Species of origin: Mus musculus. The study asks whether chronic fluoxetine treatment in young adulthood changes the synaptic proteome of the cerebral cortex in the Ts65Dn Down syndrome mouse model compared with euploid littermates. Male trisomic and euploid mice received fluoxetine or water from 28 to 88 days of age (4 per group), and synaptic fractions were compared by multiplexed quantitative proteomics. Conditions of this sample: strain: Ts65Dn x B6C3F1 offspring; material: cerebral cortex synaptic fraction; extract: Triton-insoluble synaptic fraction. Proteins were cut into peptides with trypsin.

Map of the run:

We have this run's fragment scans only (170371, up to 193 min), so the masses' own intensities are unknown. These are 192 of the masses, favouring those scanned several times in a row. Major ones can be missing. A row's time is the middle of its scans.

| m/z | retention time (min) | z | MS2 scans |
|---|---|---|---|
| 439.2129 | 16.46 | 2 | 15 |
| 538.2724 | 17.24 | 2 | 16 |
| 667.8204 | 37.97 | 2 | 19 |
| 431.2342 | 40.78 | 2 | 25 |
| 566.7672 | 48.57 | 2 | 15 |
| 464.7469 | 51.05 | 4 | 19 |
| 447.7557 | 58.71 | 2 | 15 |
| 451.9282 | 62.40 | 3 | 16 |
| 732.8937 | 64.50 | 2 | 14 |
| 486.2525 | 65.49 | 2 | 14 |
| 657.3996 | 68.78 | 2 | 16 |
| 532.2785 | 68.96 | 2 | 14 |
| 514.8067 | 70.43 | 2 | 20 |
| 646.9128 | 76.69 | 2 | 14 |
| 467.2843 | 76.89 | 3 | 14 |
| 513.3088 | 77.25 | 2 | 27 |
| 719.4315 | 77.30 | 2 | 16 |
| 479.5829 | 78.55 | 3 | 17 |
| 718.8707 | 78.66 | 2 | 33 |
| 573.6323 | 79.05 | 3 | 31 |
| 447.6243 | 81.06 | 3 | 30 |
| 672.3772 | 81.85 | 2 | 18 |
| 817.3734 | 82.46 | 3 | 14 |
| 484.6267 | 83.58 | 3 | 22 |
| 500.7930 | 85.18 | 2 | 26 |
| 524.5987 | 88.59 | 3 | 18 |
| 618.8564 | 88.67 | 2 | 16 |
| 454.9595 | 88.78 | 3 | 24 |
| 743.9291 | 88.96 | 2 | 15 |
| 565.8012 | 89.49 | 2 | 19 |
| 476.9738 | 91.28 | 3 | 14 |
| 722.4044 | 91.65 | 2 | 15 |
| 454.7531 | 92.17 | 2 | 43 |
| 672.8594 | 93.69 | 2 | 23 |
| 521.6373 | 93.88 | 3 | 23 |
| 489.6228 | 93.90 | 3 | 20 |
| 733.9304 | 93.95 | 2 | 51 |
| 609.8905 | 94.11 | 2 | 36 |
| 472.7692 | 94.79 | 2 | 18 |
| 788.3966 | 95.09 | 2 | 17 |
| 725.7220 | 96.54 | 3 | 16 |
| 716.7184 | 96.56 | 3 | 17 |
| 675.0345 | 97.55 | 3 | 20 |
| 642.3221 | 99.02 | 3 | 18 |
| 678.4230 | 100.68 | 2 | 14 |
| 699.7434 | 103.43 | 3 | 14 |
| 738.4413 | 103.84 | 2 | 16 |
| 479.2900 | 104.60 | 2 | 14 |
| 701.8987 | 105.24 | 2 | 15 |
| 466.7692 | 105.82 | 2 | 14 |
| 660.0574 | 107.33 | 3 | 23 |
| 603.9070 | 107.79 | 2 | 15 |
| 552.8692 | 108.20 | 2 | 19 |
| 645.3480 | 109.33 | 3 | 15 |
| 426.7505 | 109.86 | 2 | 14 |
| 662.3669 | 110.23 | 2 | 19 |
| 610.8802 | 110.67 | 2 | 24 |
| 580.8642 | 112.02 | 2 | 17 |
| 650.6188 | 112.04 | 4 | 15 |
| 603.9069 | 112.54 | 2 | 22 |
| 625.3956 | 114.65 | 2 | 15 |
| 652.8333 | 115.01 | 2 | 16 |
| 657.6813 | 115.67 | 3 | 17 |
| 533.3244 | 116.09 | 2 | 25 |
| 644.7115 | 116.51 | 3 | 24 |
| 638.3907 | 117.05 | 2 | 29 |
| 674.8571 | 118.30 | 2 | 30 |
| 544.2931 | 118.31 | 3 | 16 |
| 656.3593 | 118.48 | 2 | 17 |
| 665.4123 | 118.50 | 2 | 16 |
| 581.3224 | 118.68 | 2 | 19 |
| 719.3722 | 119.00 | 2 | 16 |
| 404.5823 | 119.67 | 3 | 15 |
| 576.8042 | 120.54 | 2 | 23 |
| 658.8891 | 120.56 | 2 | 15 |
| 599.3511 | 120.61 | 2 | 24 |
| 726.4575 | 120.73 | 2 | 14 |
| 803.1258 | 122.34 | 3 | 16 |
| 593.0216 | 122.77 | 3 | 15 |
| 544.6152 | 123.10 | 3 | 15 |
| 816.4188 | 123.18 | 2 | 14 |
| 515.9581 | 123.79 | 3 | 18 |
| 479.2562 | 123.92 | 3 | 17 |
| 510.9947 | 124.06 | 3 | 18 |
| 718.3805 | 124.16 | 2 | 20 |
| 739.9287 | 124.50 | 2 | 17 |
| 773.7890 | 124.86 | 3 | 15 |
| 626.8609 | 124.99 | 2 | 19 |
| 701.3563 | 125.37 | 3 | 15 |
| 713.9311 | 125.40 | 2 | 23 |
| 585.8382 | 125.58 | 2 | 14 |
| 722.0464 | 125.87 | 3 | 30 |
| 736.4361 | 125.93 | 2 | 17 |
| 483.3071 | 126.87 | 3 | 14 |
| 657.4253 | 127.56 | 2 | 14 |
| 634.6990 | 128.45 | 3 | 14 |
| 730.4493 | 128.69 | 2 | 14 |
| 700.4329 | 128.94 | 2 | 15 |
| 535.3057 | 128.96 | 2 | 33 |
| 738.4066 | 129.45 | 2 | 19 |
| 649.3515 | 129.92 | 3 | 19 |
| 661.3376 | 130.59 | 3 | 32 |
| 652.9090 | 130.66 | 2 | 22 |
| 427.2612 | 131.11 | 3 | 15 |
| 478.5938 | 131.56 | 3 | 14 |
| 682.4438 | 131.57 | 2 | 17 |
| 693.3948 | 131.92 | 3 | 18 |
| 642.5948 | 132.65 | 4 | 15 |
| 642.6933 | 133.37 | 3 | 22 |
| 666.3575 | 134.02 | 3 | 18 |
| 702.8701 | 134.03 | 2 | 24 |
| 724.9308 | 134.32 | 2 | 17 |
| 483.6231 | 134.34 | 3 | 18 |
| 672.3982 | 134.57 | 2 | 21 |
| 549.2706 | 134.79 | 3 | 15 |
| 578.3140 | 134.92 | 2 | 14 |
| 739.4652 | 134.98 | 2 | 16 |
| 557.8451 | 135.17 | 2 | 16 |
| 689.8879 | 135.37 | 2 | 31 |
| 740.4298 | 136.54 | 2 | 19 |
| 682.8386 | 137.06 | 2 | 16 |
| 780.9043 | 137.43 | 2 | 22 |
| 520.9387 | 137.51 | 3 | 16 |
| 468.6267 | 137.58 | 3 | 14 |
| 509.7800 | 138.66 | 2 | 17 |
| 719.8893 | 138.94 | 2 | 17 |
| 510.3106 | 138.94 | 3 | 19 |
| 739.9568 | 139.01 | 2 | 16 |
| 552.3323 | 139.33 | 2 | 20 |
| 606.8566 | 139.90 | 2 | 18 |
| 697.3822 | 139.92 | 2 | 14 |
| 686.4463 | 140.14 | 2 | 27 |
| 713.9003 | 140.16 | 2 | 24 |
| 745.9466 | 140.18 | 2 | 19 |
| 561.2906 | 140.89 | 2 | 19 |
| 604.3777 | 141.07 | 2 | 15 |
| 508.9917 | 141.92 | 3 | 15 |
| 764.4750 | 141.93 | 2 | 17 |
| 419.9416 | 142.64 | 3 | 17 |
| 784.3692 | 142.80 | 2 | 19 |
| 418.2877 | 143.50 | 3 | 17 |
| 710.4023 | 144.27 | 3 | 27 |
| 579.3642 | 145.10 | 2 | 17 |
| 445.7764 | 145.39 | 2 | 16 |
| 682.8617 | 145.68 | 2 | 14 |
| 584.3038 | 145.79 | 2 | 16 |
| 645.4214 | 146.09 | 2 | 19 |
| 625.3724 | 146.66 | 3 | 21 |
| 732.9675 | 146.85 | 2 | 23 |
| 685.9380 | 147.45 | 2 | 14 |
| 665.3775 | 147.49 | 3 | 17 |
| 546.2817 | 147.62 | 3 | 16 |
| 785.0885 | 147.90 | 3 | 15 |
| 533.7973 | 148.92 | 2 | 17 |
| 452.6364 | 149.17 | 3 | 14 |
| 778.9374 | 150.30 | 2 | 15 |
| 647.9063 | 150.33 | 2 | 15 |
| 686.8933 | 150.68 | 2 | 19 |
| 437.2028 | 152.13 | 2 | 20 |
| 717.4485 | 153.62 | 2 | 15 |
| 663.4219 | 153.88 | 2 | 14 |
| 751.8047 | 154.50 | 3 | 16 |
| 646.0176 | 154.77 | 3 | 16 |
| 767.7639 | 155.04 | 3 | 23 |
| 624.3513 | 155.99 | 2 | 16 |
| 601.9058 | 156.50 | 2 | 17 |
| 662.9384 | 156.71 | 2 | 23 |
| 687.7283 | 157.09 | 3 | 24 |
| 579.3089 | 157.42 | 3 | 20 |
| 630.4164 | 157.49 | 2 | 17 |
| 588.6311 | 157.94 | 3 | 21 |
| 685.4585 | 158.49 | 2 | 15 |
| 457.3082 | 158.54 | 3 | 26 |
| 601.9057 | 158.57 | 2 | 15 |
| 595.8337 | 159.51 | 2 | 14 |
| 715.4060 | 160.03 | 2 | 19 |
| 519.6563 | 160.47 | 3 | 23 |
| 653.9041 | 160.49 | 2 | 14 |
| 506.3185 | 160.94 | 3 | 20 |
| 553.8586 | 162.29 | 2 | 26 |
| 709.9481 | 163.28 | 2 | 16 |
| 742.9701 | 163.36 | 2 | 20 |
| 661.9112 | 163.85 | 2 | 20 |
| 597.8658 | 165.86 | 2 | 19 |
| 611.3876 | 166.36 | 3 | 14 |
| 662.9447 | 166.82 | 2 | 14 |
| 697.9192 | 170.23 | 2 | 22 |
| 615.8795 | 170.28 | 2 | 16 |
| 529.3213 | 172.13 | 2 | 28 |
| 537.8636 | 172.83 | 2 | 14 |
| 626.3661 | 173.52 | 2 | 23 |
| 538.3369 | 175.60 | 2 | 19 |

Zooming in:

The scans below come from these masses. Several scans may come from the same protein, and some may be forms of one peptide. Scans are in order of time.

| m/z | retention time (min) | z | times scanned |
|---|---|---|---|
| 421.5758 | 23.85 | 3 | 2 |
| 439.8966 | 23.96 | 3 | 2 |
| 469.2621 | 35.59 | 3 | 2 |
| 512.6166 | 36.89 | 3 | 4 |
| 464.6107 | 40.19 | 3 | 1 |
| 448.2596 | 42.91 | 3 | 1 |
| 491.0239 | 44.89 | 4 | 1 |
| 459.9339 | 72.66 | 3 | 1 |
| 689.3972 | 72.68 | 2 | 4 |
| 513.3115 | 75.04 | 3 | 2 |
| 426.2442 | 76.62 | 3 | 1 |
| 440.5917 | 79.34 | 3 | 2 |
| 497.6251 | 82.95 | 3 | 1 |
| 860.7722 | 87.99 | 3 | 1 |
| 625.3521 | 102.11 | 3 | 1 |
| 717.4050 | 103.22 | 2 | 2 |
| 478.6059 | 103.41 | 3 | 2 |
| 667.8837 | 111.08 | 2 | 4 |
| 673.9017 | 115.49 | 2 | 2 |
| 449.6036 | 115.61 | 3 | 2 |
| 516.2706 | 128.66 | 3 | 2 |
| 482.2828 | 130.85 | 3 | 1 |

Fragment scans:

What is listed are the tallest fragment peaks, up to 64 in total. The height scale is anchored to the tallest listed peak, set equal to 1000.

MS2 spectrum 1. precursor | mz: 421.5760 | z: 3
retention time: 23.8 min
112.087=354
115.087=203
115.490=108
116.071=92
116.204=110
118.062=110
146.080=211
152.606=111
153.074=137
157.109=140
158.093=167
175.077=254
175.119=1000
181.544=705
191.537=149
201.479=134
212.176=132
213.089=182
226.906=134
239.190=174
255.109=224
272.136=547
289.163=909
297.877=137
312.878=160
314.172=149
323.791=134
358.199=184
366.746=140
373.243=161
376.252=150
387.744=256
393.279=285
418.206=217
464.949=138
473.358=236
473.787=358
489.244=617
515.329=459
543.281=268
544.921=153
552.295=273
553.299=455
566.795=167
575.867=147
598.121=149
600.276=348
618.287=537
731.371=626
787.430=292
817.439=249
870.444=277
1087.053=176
Leading candidate: (tmtpro)-ARIEAENR
Reliability: very high, 99%
Identified fragments: 175.12 -> y1, 289.16 -> y2, 418.21 -> y3, 489.24 -> y4, 618.29 -> y5, 731.37 -> y6, 376.25 -> b1, 387.74 -> b4 2+, 157.11 -> y1-H2O, 158.09 -> y1-NH3, 272.14 -> y2-NH3, 600.28 -> y5-H2O, 870.44 -> y7-NH3, 515.33 -> b2-NH3, 314.17 -> int IEA, 112.09 -> immonium R-NH3

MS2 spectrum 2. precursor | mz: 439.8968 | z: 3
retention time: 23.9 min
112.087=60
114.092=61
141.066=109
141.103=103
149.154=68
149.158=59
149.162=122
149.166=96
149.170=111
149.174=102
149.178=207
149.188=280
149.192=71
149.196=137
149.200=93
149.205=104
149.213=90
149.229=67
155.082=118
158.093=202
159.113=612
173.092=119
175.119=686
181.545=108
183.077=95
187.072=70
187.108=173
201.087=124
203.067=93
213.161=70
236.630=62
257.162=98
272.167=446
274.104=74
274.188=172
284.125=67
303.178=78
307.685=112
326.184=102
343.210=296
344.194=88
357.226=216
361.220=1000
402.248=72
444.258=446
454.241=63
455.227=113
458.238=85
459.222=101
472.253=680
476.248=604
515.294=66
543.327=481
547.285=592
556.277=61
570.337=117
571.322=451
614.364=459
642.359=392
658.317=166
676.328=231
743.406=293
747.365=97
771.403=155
Leading candidate: SVREVAEADSVR
Reliability: very high, 99%
Identified fragments: 175.12 -> y1, 274.19 -> y2, 361.22 -> y3, 476.25 -> y4, 547.29 -> y5, 676.33 -> y6, 747.37 -> y7, 187.11 -> b2, 343.21 -> b3, 472.25 -> b4, 236.63 -> b4 2+, 571.32 -> b5, 642.36 -> b6, 771.40 -> b7, 158.09 -> y1-NH3, 257.16 -> y2-NH3, 344.19 -> y3-NH3, 458.24 -> y4-H2O, 459.22 -> y4-NH3, 658.32 -> y6-H2O, 326.18 -> b3-NH3, 454.24 -> b4-H2O, 455.23 -> b4-NH3, 159.11 -> a2, 444.26 -> a4, 543.33 -> a5, 614.36 -> a6, 743.41 -> a7, 173.09 -> int AE-CO, 183.08 -> int AE-H2O, 187.07 -> int AD, 201.09 -> int AE, 203.07 -> int DS, 274.10 -> int ADS, 112.09 -> immonium R-NH3

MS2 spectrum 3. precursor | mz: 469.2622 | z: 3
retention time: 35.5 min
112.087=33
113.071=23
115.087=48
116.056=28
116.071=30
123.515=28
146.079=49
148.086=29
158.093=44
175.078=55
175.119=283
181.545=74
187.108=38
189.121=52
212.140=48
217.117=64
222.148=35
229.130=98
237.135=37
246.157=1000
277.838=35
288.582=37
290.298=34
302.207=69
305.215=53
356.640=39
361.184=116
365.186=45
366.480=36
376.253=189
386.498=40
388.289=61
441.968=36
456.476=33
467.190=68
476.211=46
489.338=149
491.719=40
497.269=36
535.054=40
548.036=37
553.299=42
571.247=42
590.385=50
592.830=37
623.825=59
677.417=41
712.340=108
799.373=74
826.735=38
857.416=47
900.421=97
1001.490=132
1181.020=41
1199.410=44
Leading candidate: (tmtpro)-ALTSPRDDAR
Reliability: very high, 99%
Identified fragments: 175.12 -> y1, 246.16 -> y2, 361.18 -> y3, 476.21 -> y4, 365.19 -> y6 2+, 376.25 -> b1, 489.34 -> b2, 590.39 -> b3, 677.42 -> b4, 158.09 -> y1-NH3, 229.13 -> y2-NH3, 712.34 -> y6-NH3, 799.37 -> y7-NH3, 900.42 -> y8-NH3, 112.09 -> immonium R-NH3, 305.22 -> tag ion

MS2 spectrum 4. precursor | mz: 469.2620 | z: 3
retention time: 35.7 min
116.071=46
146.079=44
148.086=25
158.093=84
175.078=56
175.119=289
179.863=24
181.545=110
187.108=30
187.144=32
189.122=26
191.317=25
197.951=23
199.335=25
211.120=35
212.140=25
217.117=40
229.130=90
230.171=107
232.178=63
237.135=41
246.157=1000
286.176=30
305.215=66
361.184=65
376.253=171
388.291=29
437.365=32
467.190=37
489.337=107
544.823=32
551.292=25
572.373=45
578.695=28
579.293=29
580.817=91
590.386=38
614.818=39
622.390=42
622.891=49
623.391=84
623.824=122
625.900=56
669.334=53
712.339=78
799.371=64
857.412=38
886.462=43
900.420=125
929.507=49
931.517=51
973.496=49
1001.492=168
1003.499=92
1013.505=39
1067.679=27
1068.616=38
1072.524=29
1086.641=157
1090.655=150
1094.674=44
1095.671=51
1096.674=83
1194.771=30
The same precursor as scan 3 and at about the same time. The peaks in common include that scan's b1, b2, b3, y1, y2 and y3.
Leading candidate: (tmtpro)-ALTSPRDDAR
Reliability: very high, 99%
Identified fragments: 175.12 -> y1, 246.16 -> y2, 361.18 -> y3, 376.25 -> b1, 489.34 -> b2, 590.39 -> b3, 580.82 -> b8 2+, 158.09 -> y1-NH3, 229.13 -> y2-NH3, 712.34 -> y6-NH3, 799.37 -> y7-NH3, 900.42 -> y8-NH3, 1013.51 -> y9-NH3, 572.37 -> b3-H2O, 305.22 -> tag ion

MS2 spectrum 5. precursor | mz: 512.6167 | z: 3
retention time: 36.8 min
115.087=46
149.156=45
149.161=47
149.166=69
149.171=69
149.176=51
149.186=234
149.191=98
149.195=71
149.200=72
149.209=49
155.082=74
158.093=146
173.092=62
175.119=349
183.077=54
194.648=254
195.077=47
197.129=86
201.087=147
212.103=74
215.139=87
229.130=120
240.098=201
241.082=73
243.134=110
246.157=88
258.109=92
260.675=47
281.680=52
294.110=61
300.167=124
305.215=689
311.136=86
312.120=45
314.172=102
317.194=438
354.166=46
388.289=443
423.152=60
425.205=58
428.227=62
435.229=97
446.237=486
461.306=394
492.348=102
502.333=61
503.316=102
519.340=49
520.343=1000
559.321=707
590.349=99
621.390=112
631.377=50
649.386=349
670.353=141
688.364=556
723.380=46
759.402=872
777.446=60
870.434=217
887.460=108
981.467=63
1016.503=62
Leading candidate: SK(tmtpro)EQAELEAAR
Reliability: very high, 99%
Identified fragments: 175.12 -> y1, 246.16 -> y2, 317.19 -> y3, 446.24 -> y4, 559.32 -> y5, 688.36 -> y6, 759.40 -> y7, 887.46 -> y8, 1016.50 -> y9, 520.34 -> b2, 260.68 -> b2 2+, 649.39 -> b3, 777.45 -> b4, 158.09 -> y1-NH3, 229.13 -> y2-NH3, 300.17 -> y3-NH3, 428.23 -> y4-H2O, 670.35 -> y6-H2O, 870.43 -> y8-NH3, 435.23 -> y8-H2O 2+, 502.33 -> b2-H2O, 503.32 -> b2-NH3, 631.38 -> b3-H2O, 492.35 -> a2, 621.39 -> a3, 173.09 -> int AE-CO, 183.08 -> int AE-H2O, 201.09 -> int AE, 215.14 -> int EL-CO, 240.10 -> int EQ-H2O, 243.13 -> int EL, 258.11 -> int EQ, 314.17 -> int AEL, 305.22 -> tag ion

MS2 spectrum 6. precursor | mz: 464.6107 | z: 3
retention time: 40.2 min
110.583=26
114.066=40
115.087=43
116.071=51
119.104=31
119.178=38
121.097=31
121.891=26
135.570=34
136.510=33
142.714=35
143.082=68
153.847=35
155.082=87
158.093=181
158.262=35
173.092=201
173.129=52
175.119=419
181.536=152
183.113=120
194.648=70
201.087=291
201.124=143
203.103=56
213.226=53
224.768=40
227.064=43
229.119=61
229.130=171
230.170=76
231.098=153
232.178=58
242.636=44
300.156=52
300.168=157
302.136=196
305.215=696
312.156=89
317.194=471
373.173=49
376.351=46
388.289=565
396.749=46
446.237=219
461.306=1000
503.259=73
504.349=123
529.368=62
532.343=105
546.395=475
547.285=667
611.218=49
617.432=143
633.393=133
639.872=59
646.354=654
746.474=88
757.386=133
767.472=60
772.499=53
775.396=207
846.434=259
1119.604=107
Leading candidate: LK(tmtpro)AEVTEAAR
Reliability: very high, 99%
Identified fragments: 175.12 -> y1, 317.19 -> y3, 446.24 -> y4, 547.29 -> y5, 646.35 -> y6, 775.40 -> y7, 846.43 -> y8, 639.87 -> y9 2+, 546.40 -> b2, 617.43 -> b3, 746.47 -> b4, 158.09 -> y1-NH3, 229.13 -> y2-NH3, 300.17 -> y3-NH3, 757.39 -> y7-H2O, 529.37 -> b2-NH3, 115.09 -> int AA-CO, 143.08 -> int AA, 173.09 -> int AE-CO, 173.13 -> int VT-CO, 183.11 -> int VT-H2O, 201.09 -> int AE, 201.12 -> int VT, 203.10 -> int TE-CO, 229.12 -> int EV, 231.10 -> int TE, 300.16 -> int AEV, 302.14 -> int TEA, 373.17 -> int TEAA, 504.35 -> int K(tmtpro)A, 633.39 -> int K(tmtpro)AE, 305.22 -> tag ion

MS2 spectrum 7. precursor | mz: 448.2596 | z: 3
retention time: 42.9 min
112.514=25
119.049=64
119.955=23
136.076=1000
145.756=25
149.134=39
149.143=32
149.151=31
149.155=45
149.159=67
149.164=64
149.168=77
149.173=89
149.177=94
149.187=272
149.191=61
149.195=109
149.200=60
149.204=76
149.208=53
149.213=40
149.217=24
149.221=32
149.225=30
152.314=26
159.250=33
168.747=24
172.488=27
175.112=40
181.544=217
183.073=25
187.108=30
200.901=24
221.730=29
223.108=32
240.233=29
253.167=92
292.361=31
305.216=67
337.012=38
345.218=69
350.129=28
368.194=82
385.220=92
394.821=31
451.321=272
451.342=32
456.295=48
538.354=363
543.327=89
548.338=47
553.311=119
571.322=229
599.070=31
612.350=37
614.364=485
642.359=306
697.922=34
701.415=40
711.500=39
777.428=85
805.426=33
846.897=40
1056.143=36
Leading candidate: LRDVSAYSK(tmtpro)
Reliability: very high, 99%
Identified fragments: 451.32 -> y1, 538.35 -> y2, 701.42 -> y3, 385.22 -> b3, 571.32 -> b5, 642.36 -> b6, 805.43 -> b7, 253.17 -> b2-NH3, 368.19 -> b3-NH3, 553.31 -> b5-H2O, 543.33 -> a5, 614.36 -> a6, 777.43 -> a7, 187.11 -> int VS, 136.08 -> immonium Y, 305.22 -> tag ion

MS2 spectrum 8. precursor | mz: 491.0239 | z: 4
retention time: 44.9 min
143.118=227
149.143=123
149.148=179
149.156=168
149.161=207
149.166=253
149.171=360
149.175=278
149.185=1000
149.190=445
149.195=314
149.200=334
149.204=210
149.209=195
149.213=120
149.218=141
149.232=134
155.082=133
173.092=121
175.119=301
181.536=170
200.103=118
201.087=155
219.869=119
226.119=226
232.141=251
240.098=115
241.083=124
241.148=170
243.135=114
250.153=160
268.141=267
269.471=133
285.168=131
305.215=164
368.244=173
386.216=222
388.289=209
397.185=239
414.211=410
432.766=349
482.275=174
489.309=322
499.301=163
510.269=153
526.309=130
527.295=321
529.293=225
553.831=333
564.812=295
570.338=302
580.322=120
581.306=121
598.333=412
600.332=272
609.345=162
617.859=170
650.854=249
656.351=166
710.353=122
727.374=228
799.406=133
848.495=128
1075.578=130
Leading candidate: QRELAEQELEK(tmtpro)QR
Reliability: very high, 99%
Identified fragments: 175.12 -> y1, 368.24 -> y3 2+, 432.77 -> y4 2+, 489.31 -> y5 2+, 553.83 -> y6 2+, 617.86 -> y7 2+, 285.17 -> b2, 414.21 -> b3, 527.30 -> b4, 598.33 -> b5, 727.37 -> b6, 609.35 -> y7-NH3 2+, 268.14 -> b2-NH3, 397.19 -> b3-NH3, 510.27 -> b4-NH3, 580.32 -> b5-H2O, 581.31 -> b5-NH3, 710.35 -> b6-NH3, 386.22 -> a3, 499.30 -> a4, 570.34 -> a5, 305.22 -> tag ion

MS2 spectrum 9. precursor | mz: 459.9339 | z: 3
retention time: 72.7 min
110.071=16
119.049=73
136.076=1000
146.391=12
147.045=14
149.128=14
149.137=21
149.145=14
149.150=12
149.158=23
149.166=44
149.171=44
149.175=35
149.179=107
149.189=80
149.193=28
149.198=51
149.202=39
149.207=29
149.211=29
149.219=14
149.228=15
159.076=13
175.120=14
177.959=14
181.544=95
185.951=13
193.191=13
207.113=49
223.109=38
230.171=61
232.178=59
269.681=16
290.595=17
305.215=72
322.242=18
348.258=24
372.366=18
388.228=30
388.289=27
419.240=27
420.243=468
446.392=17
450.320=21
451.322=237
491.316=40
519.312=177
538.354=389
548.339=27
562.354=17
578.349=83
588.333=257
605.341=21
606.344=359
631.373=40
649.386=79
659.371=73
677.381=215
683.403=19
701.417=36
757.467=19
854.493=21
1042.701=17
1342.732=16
Relative to scan 7, the neutral mass is about 35.02 Da heavier. The peaks in common include that scan's y1, y2 and y3. Moved by the same mass: scan 7's b3 to 420.24 (b1 here), b5 to 606.34 (b3 here), b6 to 677.38 (b4 here).
Leading candidate: (tmtpro)-DVSAYSK(tmtpro)
Reliability: very high, 99%
Identified fragments: 451.32 -> y1, 538.35 -> y2, 269.68 -> y2 2+, 701.42 -> y3, 420.24 -> b1, 519.31 -> b2, 606.34 -> b3, 677.38 -> b4, 683.40 -> y3-H2O, 588.33 -> b3-H2O, 659.37 -> b4-H2O, 491.32 -> a2, 578.35 -> a3, 649.39 -> a4, 159.08 -> int SA, 136.08 -> immonium Y, 305.22 -> tag ion

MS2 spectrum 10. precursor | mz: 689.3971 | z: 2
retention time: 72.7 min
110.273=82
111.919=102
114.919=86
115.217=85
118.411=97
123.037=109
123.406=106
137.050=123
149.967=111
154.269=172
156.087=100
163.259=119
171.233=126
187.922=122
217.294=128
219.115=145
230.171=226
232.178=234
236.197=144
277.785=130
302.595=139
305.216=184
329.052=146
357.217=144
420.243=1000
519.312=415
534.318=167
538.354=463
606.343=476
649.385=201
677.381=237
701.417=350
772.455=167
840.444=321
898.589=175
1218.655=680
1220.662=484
Same neutral mass as scan 9, at another charge and at about the same time. Shared peaks include scan 9's b1, b2, b3, b4, y2 and y3.
Leading candidate: (tmtpro)-DVSAYSK(tmtpro)
Reliability: very high, 98%
Identified fragments: 538.35 -> y2, 701.42 -> y3, 772.46 -> y4, 420.24 -> b1, 519.31 -> b2, 606.34 -> b3, 677.38 -> b4, 840.44 -> b5, 649.39 -> a4, 305.22 -> tag ion

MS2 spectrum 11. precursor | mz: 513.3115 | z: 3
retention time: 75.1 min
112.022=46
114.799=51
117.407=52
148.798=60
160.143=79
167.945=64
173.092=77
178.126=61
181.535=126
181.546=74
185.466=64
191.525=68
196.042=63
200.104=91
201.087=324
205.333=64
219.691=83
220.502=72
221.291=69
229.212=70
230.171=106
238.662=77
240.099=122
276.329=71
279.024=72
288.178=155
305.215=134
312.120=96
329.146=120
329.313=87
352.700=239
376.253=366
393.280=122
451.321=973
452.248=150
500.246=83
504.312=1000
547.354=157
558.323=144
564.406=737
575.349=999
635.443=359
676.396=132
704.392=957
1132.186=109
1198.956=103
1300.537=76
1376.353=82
Leading candidate: (tmtpro)-AQAEQAALK(tmtpro)
Reliability: very high, 99%
Identified fragments: 451.32 -> y1, 564.41 -> y2, 635.44 -> y3, 376.25 -> b1, 504.31 -> b2, 575.35 -> b3, 704.39 -> b4, 558.32 -> b3-NH3, 547.35 -> a3, 676.40 -> a4, 173.09 -> int AE-CO, 200.10 -> int QA, 201.09 -> int AE, 329.15 -> int QAE, 305.22 -> tag ion

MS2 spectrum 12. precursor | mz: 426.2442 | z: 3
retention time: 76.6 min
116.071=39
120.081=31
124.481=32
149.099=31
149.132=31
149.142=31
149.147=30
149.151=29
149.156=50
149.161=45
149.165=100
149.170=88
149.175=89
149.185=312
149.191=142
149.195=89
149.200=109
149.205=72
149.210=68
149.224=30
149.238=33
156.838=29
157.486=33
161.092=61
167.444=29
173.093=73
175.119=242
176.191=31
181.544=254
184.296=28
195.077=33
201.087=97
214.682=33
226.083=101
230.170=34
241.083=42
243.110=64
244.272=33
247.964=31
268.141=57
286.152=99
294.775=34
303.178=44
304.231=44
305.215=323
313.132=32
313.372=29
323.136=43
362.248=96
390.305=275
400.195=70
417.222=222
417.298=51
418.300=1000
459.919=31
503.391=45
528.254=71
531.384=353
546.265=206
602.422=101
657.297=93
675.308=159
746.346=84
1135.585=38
Leading candidate: (tmtpro)-LLAEENQR
Reliability: very high, 99%
Identified fragments: 175.12 -> y1, 303.18 -> y2, 417.22 -> y3, 546.27 -> y4, 675.31 -> y5, 746.35 -> y6, 418.30 -> b1, 531.38 -> b2, 602.42 -> b3, 286.15 -> y2-NH3, 400.20 -> y3-NH3, 528.25 -> y4-H2O, 657.30 -> y5-H2O, 390.31 -> a1, 503.39 -> a2, 173.09 -> int AE-CO, 201.09 -> int AE, 243.11 -> int NQ, 305.22 -> tag ion

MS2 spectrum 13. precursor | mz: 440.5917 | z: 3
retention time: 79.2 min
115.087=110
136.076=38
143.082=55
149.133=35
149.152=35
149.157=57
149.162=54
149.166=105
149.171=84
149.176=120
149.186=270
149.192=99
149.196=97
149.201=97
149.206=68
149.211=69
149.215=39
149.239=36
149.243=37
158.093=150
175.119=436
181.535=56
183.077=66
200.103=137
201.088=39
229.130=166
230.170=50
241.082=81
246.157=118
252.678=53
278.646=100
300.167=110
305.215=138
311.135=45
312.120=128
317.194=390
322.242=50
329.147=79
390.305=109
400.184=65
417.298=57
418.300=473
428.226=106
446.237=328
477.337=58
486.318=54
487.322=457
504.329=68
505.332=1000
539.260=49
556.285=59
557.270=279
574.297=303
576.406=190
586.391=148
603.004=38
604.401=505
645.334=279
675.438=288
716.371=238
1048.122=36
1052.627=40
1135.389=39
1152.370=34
Leading candidate: (tmtpro)-LSVAAQEAAR
Reliability: very high, 99%
Identified fragments: 175.12 -> y1, 246.16 -> y2, 317.19 -> y3, 446.24 -> y4, 574.30 -> y5, 645.33 -> y6, 716.37 -> y7, 418.30 -> b1, 505.33 -> b2, 604.40 -> b3, 675.44 -> b4, 158.09 -> y1-NH3, 229.13 -> y2-NH3, 300.17 -> y3-NH3, 428.23 -> y4-H2O, 556.29 -> y5-H2O, 557.27 -> y5-NH3, 278.65 -> y5-H2O 2+, 487.32 -> b2-H2O, 586.39 -> b3-H2O, 390.31 -> a1, 477.34 -> a2, 576.41 -> a3, 115.09 -> int AA-CO, 143.08 -> int AA, 183.08 -> int EA-H2O, 200.10 -> int AQ, 201.09 -> int EA, 311.14 -> int AQE-H2O, 329.15 -> int AQE, 400.18 -> int AAQE, 305.22 -> tag ion

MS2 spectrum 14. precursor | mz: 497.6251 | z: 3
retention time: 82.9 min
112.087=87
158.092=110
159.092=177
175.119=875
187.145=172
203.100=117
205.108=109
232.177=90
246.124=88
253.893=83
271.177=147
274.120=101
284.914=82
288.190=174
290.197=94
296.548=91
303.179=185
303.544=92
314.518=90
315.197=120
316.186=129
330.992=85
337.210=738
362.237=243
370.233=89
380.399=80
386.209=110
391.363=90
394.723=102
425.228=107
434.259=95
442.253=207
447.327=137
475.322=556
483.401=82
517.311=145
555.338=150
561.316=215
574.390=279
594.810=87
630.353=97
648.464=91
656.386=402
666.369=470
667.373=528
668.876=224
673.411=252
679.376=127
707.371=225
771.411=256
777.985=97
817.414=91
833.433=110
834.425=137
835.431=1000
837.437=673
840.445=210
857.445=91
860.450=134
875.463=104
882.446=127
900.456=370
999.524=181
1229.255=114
Leading candidate: (tmtpro)-GLVEDTLRQR
Reliability: very high, 99%
Identified fragments: 175.12 -> y1, 303.18 -> y2, 673.41 -> y5, 337.21 -> y5 2+, 394.72 -> y6 2+, 362.24 -> b1, 475.32 -> b2, 574.39 -> b3, 158.09 -> y1-NH3, 442.25 -> y3-NH3, 555.34 -> y4-NH3, 656.39 -> y5-NH3, 771.41 -> y6-NH3, 386.21 -> y6-NH3 2+, 900.46 -> y7-NH3, 999.52 -> y8-NH3, 447.33 -> a2, 112.09 -> immonium R-NH3

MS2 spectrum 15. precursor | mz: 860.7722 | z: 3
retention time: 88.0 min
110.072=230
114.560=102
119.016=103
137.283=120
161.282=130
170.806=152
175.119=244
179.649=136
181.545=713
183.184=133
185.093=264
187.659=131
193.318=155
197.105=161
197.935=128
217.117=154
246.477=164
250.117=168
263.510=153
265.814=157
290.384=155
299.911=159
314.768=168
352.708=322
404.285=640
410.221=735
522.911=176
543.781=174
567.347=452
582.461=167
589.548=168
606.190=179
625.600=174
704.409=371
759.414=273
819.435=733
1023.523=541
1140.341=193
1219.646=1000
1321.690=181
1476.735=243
Leading candidate: (tmtpro)-VYHDPSTQEPVTYSQLQQR
Reliability: very high, 99%
Identified fragments: 175.12 -> y1, 759.41 -> y6, 1023.52 -> y8, 1219.65 -> y10, 1476.74 -> y12, 404.29 -> b1, 567.35 -> b2, 704.41 -> b3, 352.71 -> b3 2+, 819.44 -> b4, 410.22 -> b4 2+, 543.78 -> b7-H2O 2+, 185.09 -> int PS, 110.07 -> immonium H

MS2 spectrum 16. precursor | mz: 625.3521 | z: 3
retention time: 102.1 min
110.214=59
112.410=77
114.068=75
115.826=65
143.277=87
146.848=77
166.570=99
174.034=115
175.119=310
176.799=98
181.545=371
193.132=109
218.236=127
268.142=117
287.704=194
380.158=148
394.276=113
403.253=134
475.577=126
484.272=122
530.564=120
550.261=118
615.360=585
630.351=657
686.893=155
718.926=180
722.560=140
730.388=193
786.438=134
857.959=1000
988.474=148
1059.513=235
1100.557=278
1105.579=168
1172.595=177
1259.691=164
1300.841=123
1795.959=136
Leading candidate: (tmtpro)-LRQLAEEDLAQQR
Reliability: very high, 99%
Identified fragments: 175.12 -> y1, 615.36 -> y5, 730.39 -> y6, 988.47 -> y8, 1059.51 -> y9, 1172.60 -> y10, 287.70 -> b2 2+, 1259.69 -> b8, 630.35 -> b8 2+, 686.89 -> b9 2+, 786.44 -> b11 2+

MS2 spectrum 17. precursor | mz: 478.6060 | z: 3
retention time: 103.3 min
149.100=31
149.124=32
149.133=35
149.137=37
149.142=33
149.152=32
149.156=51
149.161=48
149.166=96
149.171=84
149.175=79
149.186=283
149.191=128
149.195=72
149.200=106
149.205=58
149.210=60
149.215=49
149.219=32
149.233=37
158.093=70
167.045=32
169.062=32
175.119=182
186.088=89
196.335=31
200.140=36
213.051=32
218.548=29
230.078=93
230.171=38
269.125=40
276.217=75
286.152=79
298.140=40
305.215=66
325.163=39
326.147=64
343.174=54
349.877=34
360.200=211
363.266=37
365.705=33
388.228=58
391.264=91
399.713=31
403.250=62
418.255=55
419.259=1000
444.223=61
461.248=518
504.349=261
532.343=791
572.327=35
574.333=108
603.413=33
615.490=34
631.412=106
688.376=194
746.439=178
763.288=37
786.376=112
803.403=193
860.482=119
Leading candidate: (tmtpro)-NLVDNITGQR
Reliability: very high, 99%
Identified fragments: 175.12 -> y1, 360.20 -> y3, 461.25 -> y4, 574.33 -> y5, 688.38 -> y6, 803.40 -> y7, 419.26 -> b1, 532.34 -> b2, 631.41 -> b3, 746.44 -> b4, 860.48 -> b5, 158.09 -> y1-NH3, 286.15 -> y2-NH3, 343.17 -> y3-NH3, 444.22 -> y4-NH3, 786.38 -> y7-NH3, 391.26 -> a1, 504.35 -> a2, 603.41 -> a3, 186.09 -> int GQ, 230.08 -> int DN, 305.22 -> tag ion

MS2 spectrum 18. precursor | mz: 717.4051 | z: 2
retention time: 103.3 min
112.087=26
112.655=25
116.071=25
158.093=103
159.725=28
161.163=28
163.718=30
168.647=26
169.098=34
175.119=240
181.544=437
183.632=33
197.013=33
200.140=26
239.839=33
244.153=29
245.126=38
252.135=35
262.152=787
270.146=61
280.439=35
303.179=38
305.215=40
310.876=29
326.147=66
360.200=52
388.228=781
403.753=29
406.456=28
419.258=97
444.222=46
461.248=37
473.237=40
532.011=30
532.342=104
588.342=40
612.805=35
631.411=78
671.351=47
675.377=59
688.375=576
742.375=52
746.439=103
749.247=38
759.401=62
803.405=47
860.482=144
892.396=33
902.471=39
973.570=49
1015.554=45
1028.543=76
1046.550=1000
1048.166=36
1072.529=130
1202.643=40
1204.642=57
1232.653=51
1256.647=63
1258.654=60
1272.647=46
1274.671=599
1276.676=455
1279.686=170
The same neutral mass as scan 17, at another charge and at about the same time. The peaks in common include scan 17's b3, b4, b5, y1, y3, y4, y6 and y7.
Leading candidate: (tmtpro)-NLVDNITGQR
Reliability: very high, 99%
Identified fragments: 175.12 -> y1, 303.18 -> y2, 360.20 -> y3, 461.25 -> y4, 688.38 -> y6, 803.41 -> y7, 902.47 -> y8, 1015.55 -> y9, 419.26 -> b1, 532.34 -> b2, 631.41 -> b3, 746.44 -> b4, 860.48 -> b5, 973.57 -> b6, 158.09 -> y1-NH3, 444.22 -> y4-NH3, 671.35 -> y6-NH3, 112.09 -> immonium R-NH3, 305.22 -> tag ion

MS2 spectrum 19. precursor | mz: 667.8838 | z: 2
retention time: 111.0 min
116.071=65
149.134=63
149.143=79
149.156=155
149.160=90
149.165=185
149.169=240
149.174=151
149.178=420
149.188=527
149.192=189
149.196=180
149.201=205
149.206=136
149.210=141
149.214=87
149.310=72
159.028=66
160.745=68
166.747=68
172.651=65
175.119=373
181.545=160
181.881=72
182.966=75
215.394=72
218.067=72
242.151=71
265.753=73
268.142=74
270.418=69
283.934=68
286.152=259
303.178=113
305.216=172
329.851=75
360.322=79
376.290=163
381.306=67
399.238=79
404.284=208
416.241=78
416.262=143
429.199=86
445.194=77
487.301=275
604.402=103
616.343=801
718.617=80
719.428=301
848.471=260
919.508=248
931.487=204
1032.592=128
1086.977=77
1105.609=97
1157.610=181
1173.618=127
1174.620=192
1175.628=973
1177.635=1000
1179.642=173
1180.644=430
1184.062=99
Leading candidate: (tmtpro)-VSLDEALQR
Reliability: very high, 99%
Identified fragments: 175.12 -> y1, 303.18 -> y2, 416.26 -> y3, 487.30 -> y4, 616.34 -> y5, 931.49 -> y8, 404.28 -> b1, 604.40 -> b3, 719.43 -> b4, 848.47 -> b5, 919.51 -> b6, 1032.59 -> b7, 286.15 -> y2-NH3, 399.24 -> y3-NH3, 376.29 -> a1, 429.20 -> int LDEA, 445.19 -> int SLDE, 305.22 -> tag ion

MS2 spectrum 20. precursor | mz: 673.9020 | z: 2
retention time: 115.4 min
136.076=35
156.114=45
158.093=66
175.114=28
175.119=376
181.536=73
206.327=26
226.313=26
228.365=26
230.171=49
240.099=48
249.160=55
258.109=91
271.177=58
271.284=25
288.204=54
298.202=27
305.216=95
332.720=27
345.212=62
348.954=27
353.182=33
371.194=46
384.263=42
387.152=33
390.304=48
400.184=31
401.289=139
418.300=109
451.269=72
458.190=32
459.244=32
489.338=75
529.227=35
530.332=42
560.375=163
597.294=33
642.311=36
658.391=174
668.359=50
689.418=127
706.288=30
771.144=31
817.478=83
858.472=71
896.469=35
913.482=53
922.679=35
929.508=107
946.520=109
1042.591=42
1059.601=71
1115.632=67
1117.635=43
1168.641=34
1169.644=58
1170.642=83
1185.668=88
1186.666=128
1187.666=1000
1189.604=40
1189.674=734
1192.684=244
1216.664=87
Leading candidate: (tmtpro)-LAAEQELIR
Reliability: very high, 99%
Identified fragments: 175.12 -> y1, 288.20 -> y2, 401.29 -> y3, 530.33 -> y4, 658.39 -> y5, 858.47 -> y7, 929.51 -> y8, 418.30 -> b1, 489.34 -> b2, 560.38 -> b3, 689.42 -> b4, 817.48 -> b5, 946.52 -> b6, 1059.60 -> b7, 158.09 -> y1-NH3, 271.18 -> y2-NH3, 384.26 -> y3-NH3, 390.30 -> a1, 353.18 -> int QEL-H2O, 371.19 -> int QEL, 387.15 -> int EQE, 400.18 -> int AAEQ, 458.19 -> int AEQE, 305.22 -> tag ion

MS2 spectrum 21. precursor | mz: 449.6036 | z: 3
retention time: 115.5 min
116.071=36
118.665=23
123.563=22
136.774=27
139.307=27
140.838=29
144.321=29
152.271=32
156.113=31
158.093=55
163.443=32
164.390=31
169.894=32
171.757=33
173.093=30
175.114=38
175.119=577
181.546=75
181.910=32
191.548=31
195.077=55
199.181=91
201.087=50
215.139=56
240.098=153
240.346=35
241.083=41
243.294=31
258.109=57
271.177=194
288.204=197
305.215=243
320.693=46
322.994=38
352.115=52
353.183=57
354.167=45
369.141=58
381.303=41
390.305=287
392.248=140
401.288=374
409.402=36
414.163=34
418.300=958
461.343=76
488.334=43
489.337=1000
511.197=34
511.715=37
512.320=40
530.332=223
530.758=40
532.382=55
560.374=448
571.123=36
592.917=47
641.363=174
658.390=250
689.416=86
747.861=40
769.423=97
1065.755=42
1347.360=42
Same neutral mass as scan 20, in a different charge state and at about the same time. Recurring here: that scan's b2, b3, b4, y1, y2, y3, y4 and y5.
Leading candidate: (tmtpro)-LAAEQELIR
Reliability: very high, 99%
Identified fragments: 175.12 -> y1, 288.20 -> y2, 401.29 -> y3, 530.33 -> y4, 658.39 -> y5, 418.30 -> b1, 489.34 -> b2, 560.37 -> b3, 689.42 -> b4, 158.09 -> y1-NH3, 271.18 -> y2-NH3, 512.32 -> y4-H2O, 641.36 -> y5-NH3, 320.69 -> y5-H2O 2+, 769.42 -> y6-H2O, 390.31 -> a1, 461.34 -> a2, 532.38 -> a3, 173.09 -> int AE-CO, 201.09 -> int AE, 240.10 -> int EQ-H2O, 258.11 -> int EQ, 305.22 -> tag ion

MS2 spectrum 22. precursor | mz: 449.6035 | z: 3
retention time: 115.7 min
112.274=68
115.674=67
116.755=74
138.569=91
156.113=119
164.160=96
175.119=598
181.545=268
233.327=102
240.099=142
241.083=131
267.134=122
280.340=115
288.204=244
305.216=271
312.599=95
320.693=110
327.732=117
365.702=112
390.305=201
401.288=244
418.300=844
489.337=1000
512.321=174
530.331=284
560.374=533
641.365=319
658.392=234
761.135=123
The same precursor as scan 21 and at about the same time. The peaks in common include scan 21's b1, b2, b3, y1, y2, y3, y4 and y5.
Leading candidate: (tmtpro)-LAAEQELIR
Reliability: very high, 99%
Identified fragments: 175.12 -> y1, 288.20 -> y2, 401.29 -> y3, 530.33 -> y4, 658.39 -> y5, 418.30 -> b1, 489.34 -> b2, 560.37 -> b3, 512.32 -> y4-H2O, 641.37 -> y5-NH3, 320.69 -> y5-H2O 2+, 390.31 -> a1, 305.22 -> tag ion

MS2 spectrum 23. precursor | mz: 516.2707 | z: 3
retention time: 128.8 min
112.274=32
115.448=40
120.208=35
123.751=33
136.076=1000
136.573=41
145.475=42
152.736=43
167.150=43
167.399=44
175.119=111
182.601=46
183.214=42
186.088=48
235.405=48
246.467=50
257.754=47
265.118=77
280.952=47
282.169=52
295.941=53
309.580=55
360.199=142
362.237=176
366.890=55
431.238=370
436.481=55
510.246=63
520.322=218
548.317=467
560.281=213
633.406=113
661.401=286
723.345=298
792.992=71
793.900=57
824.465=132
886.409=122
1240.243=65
Leading candidate: (tmtpro)-GWLYYEAGQR
Reliability: very high, 99%
Identified fragments: 175.12 -> y1, 360.20 -> y3, 431.24 -> y4, 560.28 -> y5, 723.35 -> y6, 886.41 -> y7, 362.24 -> b1, 548.32 -> b2, 661.40 -> b3, 824.47 -> b4, 520.32 -> a2, 633.41 -> a3, 186.09 -> int GQ, 136.08 -> immonium Y

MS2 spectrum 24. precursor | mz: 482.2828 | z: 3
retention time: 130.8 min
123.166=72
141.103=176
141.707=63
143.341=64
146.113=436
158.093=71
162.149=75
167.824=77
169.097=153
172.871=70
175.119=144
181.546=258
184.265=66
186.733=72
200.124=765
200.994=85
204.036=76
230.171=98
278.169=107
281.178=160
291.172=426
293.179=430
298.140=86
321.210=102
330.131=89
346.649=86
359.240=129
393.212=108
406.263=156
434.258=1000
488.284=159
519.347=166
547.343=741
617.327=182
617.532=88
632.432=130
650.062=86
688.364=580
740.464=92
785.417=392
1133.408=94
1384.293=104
Leading candidate: (tmtpro)-ELIPAEEALR
Reliability: very high, 99%
Identified fragments: 175.12 -> y1, 359.24 -> y3, 488.28 -> y4, 617.33 -> y5, 688.36 -> y6, 785.42 -> y7, 393.21 -> y7 2+, 434.26 -> b1, 547.34 -> b2, 158.09 -> y1-NH3, 406.26 -> a1, 519.35 -> a2, 632.43 -> a3, 141.10 -> int PA-CO, 169.10 -> int PA, 298.14 -> int PAE, 330.13 -> int AEE

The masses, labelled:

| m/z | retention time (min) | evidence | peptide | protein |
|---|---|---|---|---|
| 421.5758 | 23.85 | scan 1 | (tmtpro)-ARIEAENR | Plec |
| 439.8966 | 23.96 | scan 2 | SVREVAEADSVR | Plec |
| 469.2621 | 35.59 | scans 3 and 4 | (tmtpro)-ALTSPRDDAR | Plec |
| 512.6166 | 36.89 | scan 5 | SK(tmtpro)EQAELEAAR | Plec |
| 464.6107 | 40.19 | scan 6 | LK(tmtpro)AEVTEAAR | Plec |
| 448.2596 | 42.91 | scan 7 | LRDVSAYSK(tmtpro) | Plec |
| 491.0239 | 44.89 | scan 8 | QRELAEQELEK(tmtpro)QR | Plec |
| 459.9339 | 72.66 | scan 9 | (tmtpro)-DVSAYSK(tmtpro) | Plec |
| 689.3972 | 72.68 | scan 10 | (tmtpro)-DVSAYSK(tmtpro) | Plec |
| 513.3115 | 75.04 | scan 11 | (tmtpro)-AQAEQAALK(tmtpro) | Plec |
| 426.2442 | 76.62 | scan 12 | (tmtpro)-LLAEENQR | Plec |
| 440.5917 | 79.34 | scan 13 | (tmtpro)-LSVAAQEAAR | Plec |
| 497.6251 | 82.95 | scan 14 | (tmtpro)-GLVEDTLRQR | Plec |
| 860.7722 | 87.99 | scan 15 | (tmtpro)-VYHDPSTQEPVTYSQLQQR | Plec |
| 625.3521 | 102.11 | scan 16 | (tmtpro)-LRQLAEEDLAQQR | Plec |
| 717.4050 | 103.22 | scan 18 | (tmtpro)-NLVDNITGQR | Plec |
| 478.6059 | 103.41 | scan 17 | (tmtpro)-NLVDNITGQR | Plec |
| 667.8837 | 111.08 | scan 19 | (tmtpro)-VSLDEALQR | Plec |
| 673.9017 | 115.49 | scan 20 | (tmtpro)-LAAEQELIR | Plec |
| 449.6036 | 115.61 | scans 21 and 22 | (tmtpro)-LAAEQELIR | Plec |
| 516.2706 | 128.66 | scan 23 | (tmtpro)-GWLYYEAGQR | Plec |
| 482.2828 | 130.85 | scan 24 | (tmtpro)-ELIPAEEALR | Plec |

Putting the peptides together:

- Scans 1, 2, 3, 4, 5, 6, 7, 8, 9, 10, 11, 12, 13, 14, 15, 16, 17, 18, 19, 20, 21, 22, 23 and 24: 19 peptides of Plectin (Plec, Q9QXS1). These scans cover residues 1831-1843, 1854-1862, 2056-2065, 2106-2116, 2295-2303, 2357-2366, 2390-2397, 2428-2450, 2731-2738, 3150-3161, 3314-3342, 3933-3942, 4445-4454, 4521-4530, 4550-4558 and 4569-4577 of its 4691 residues.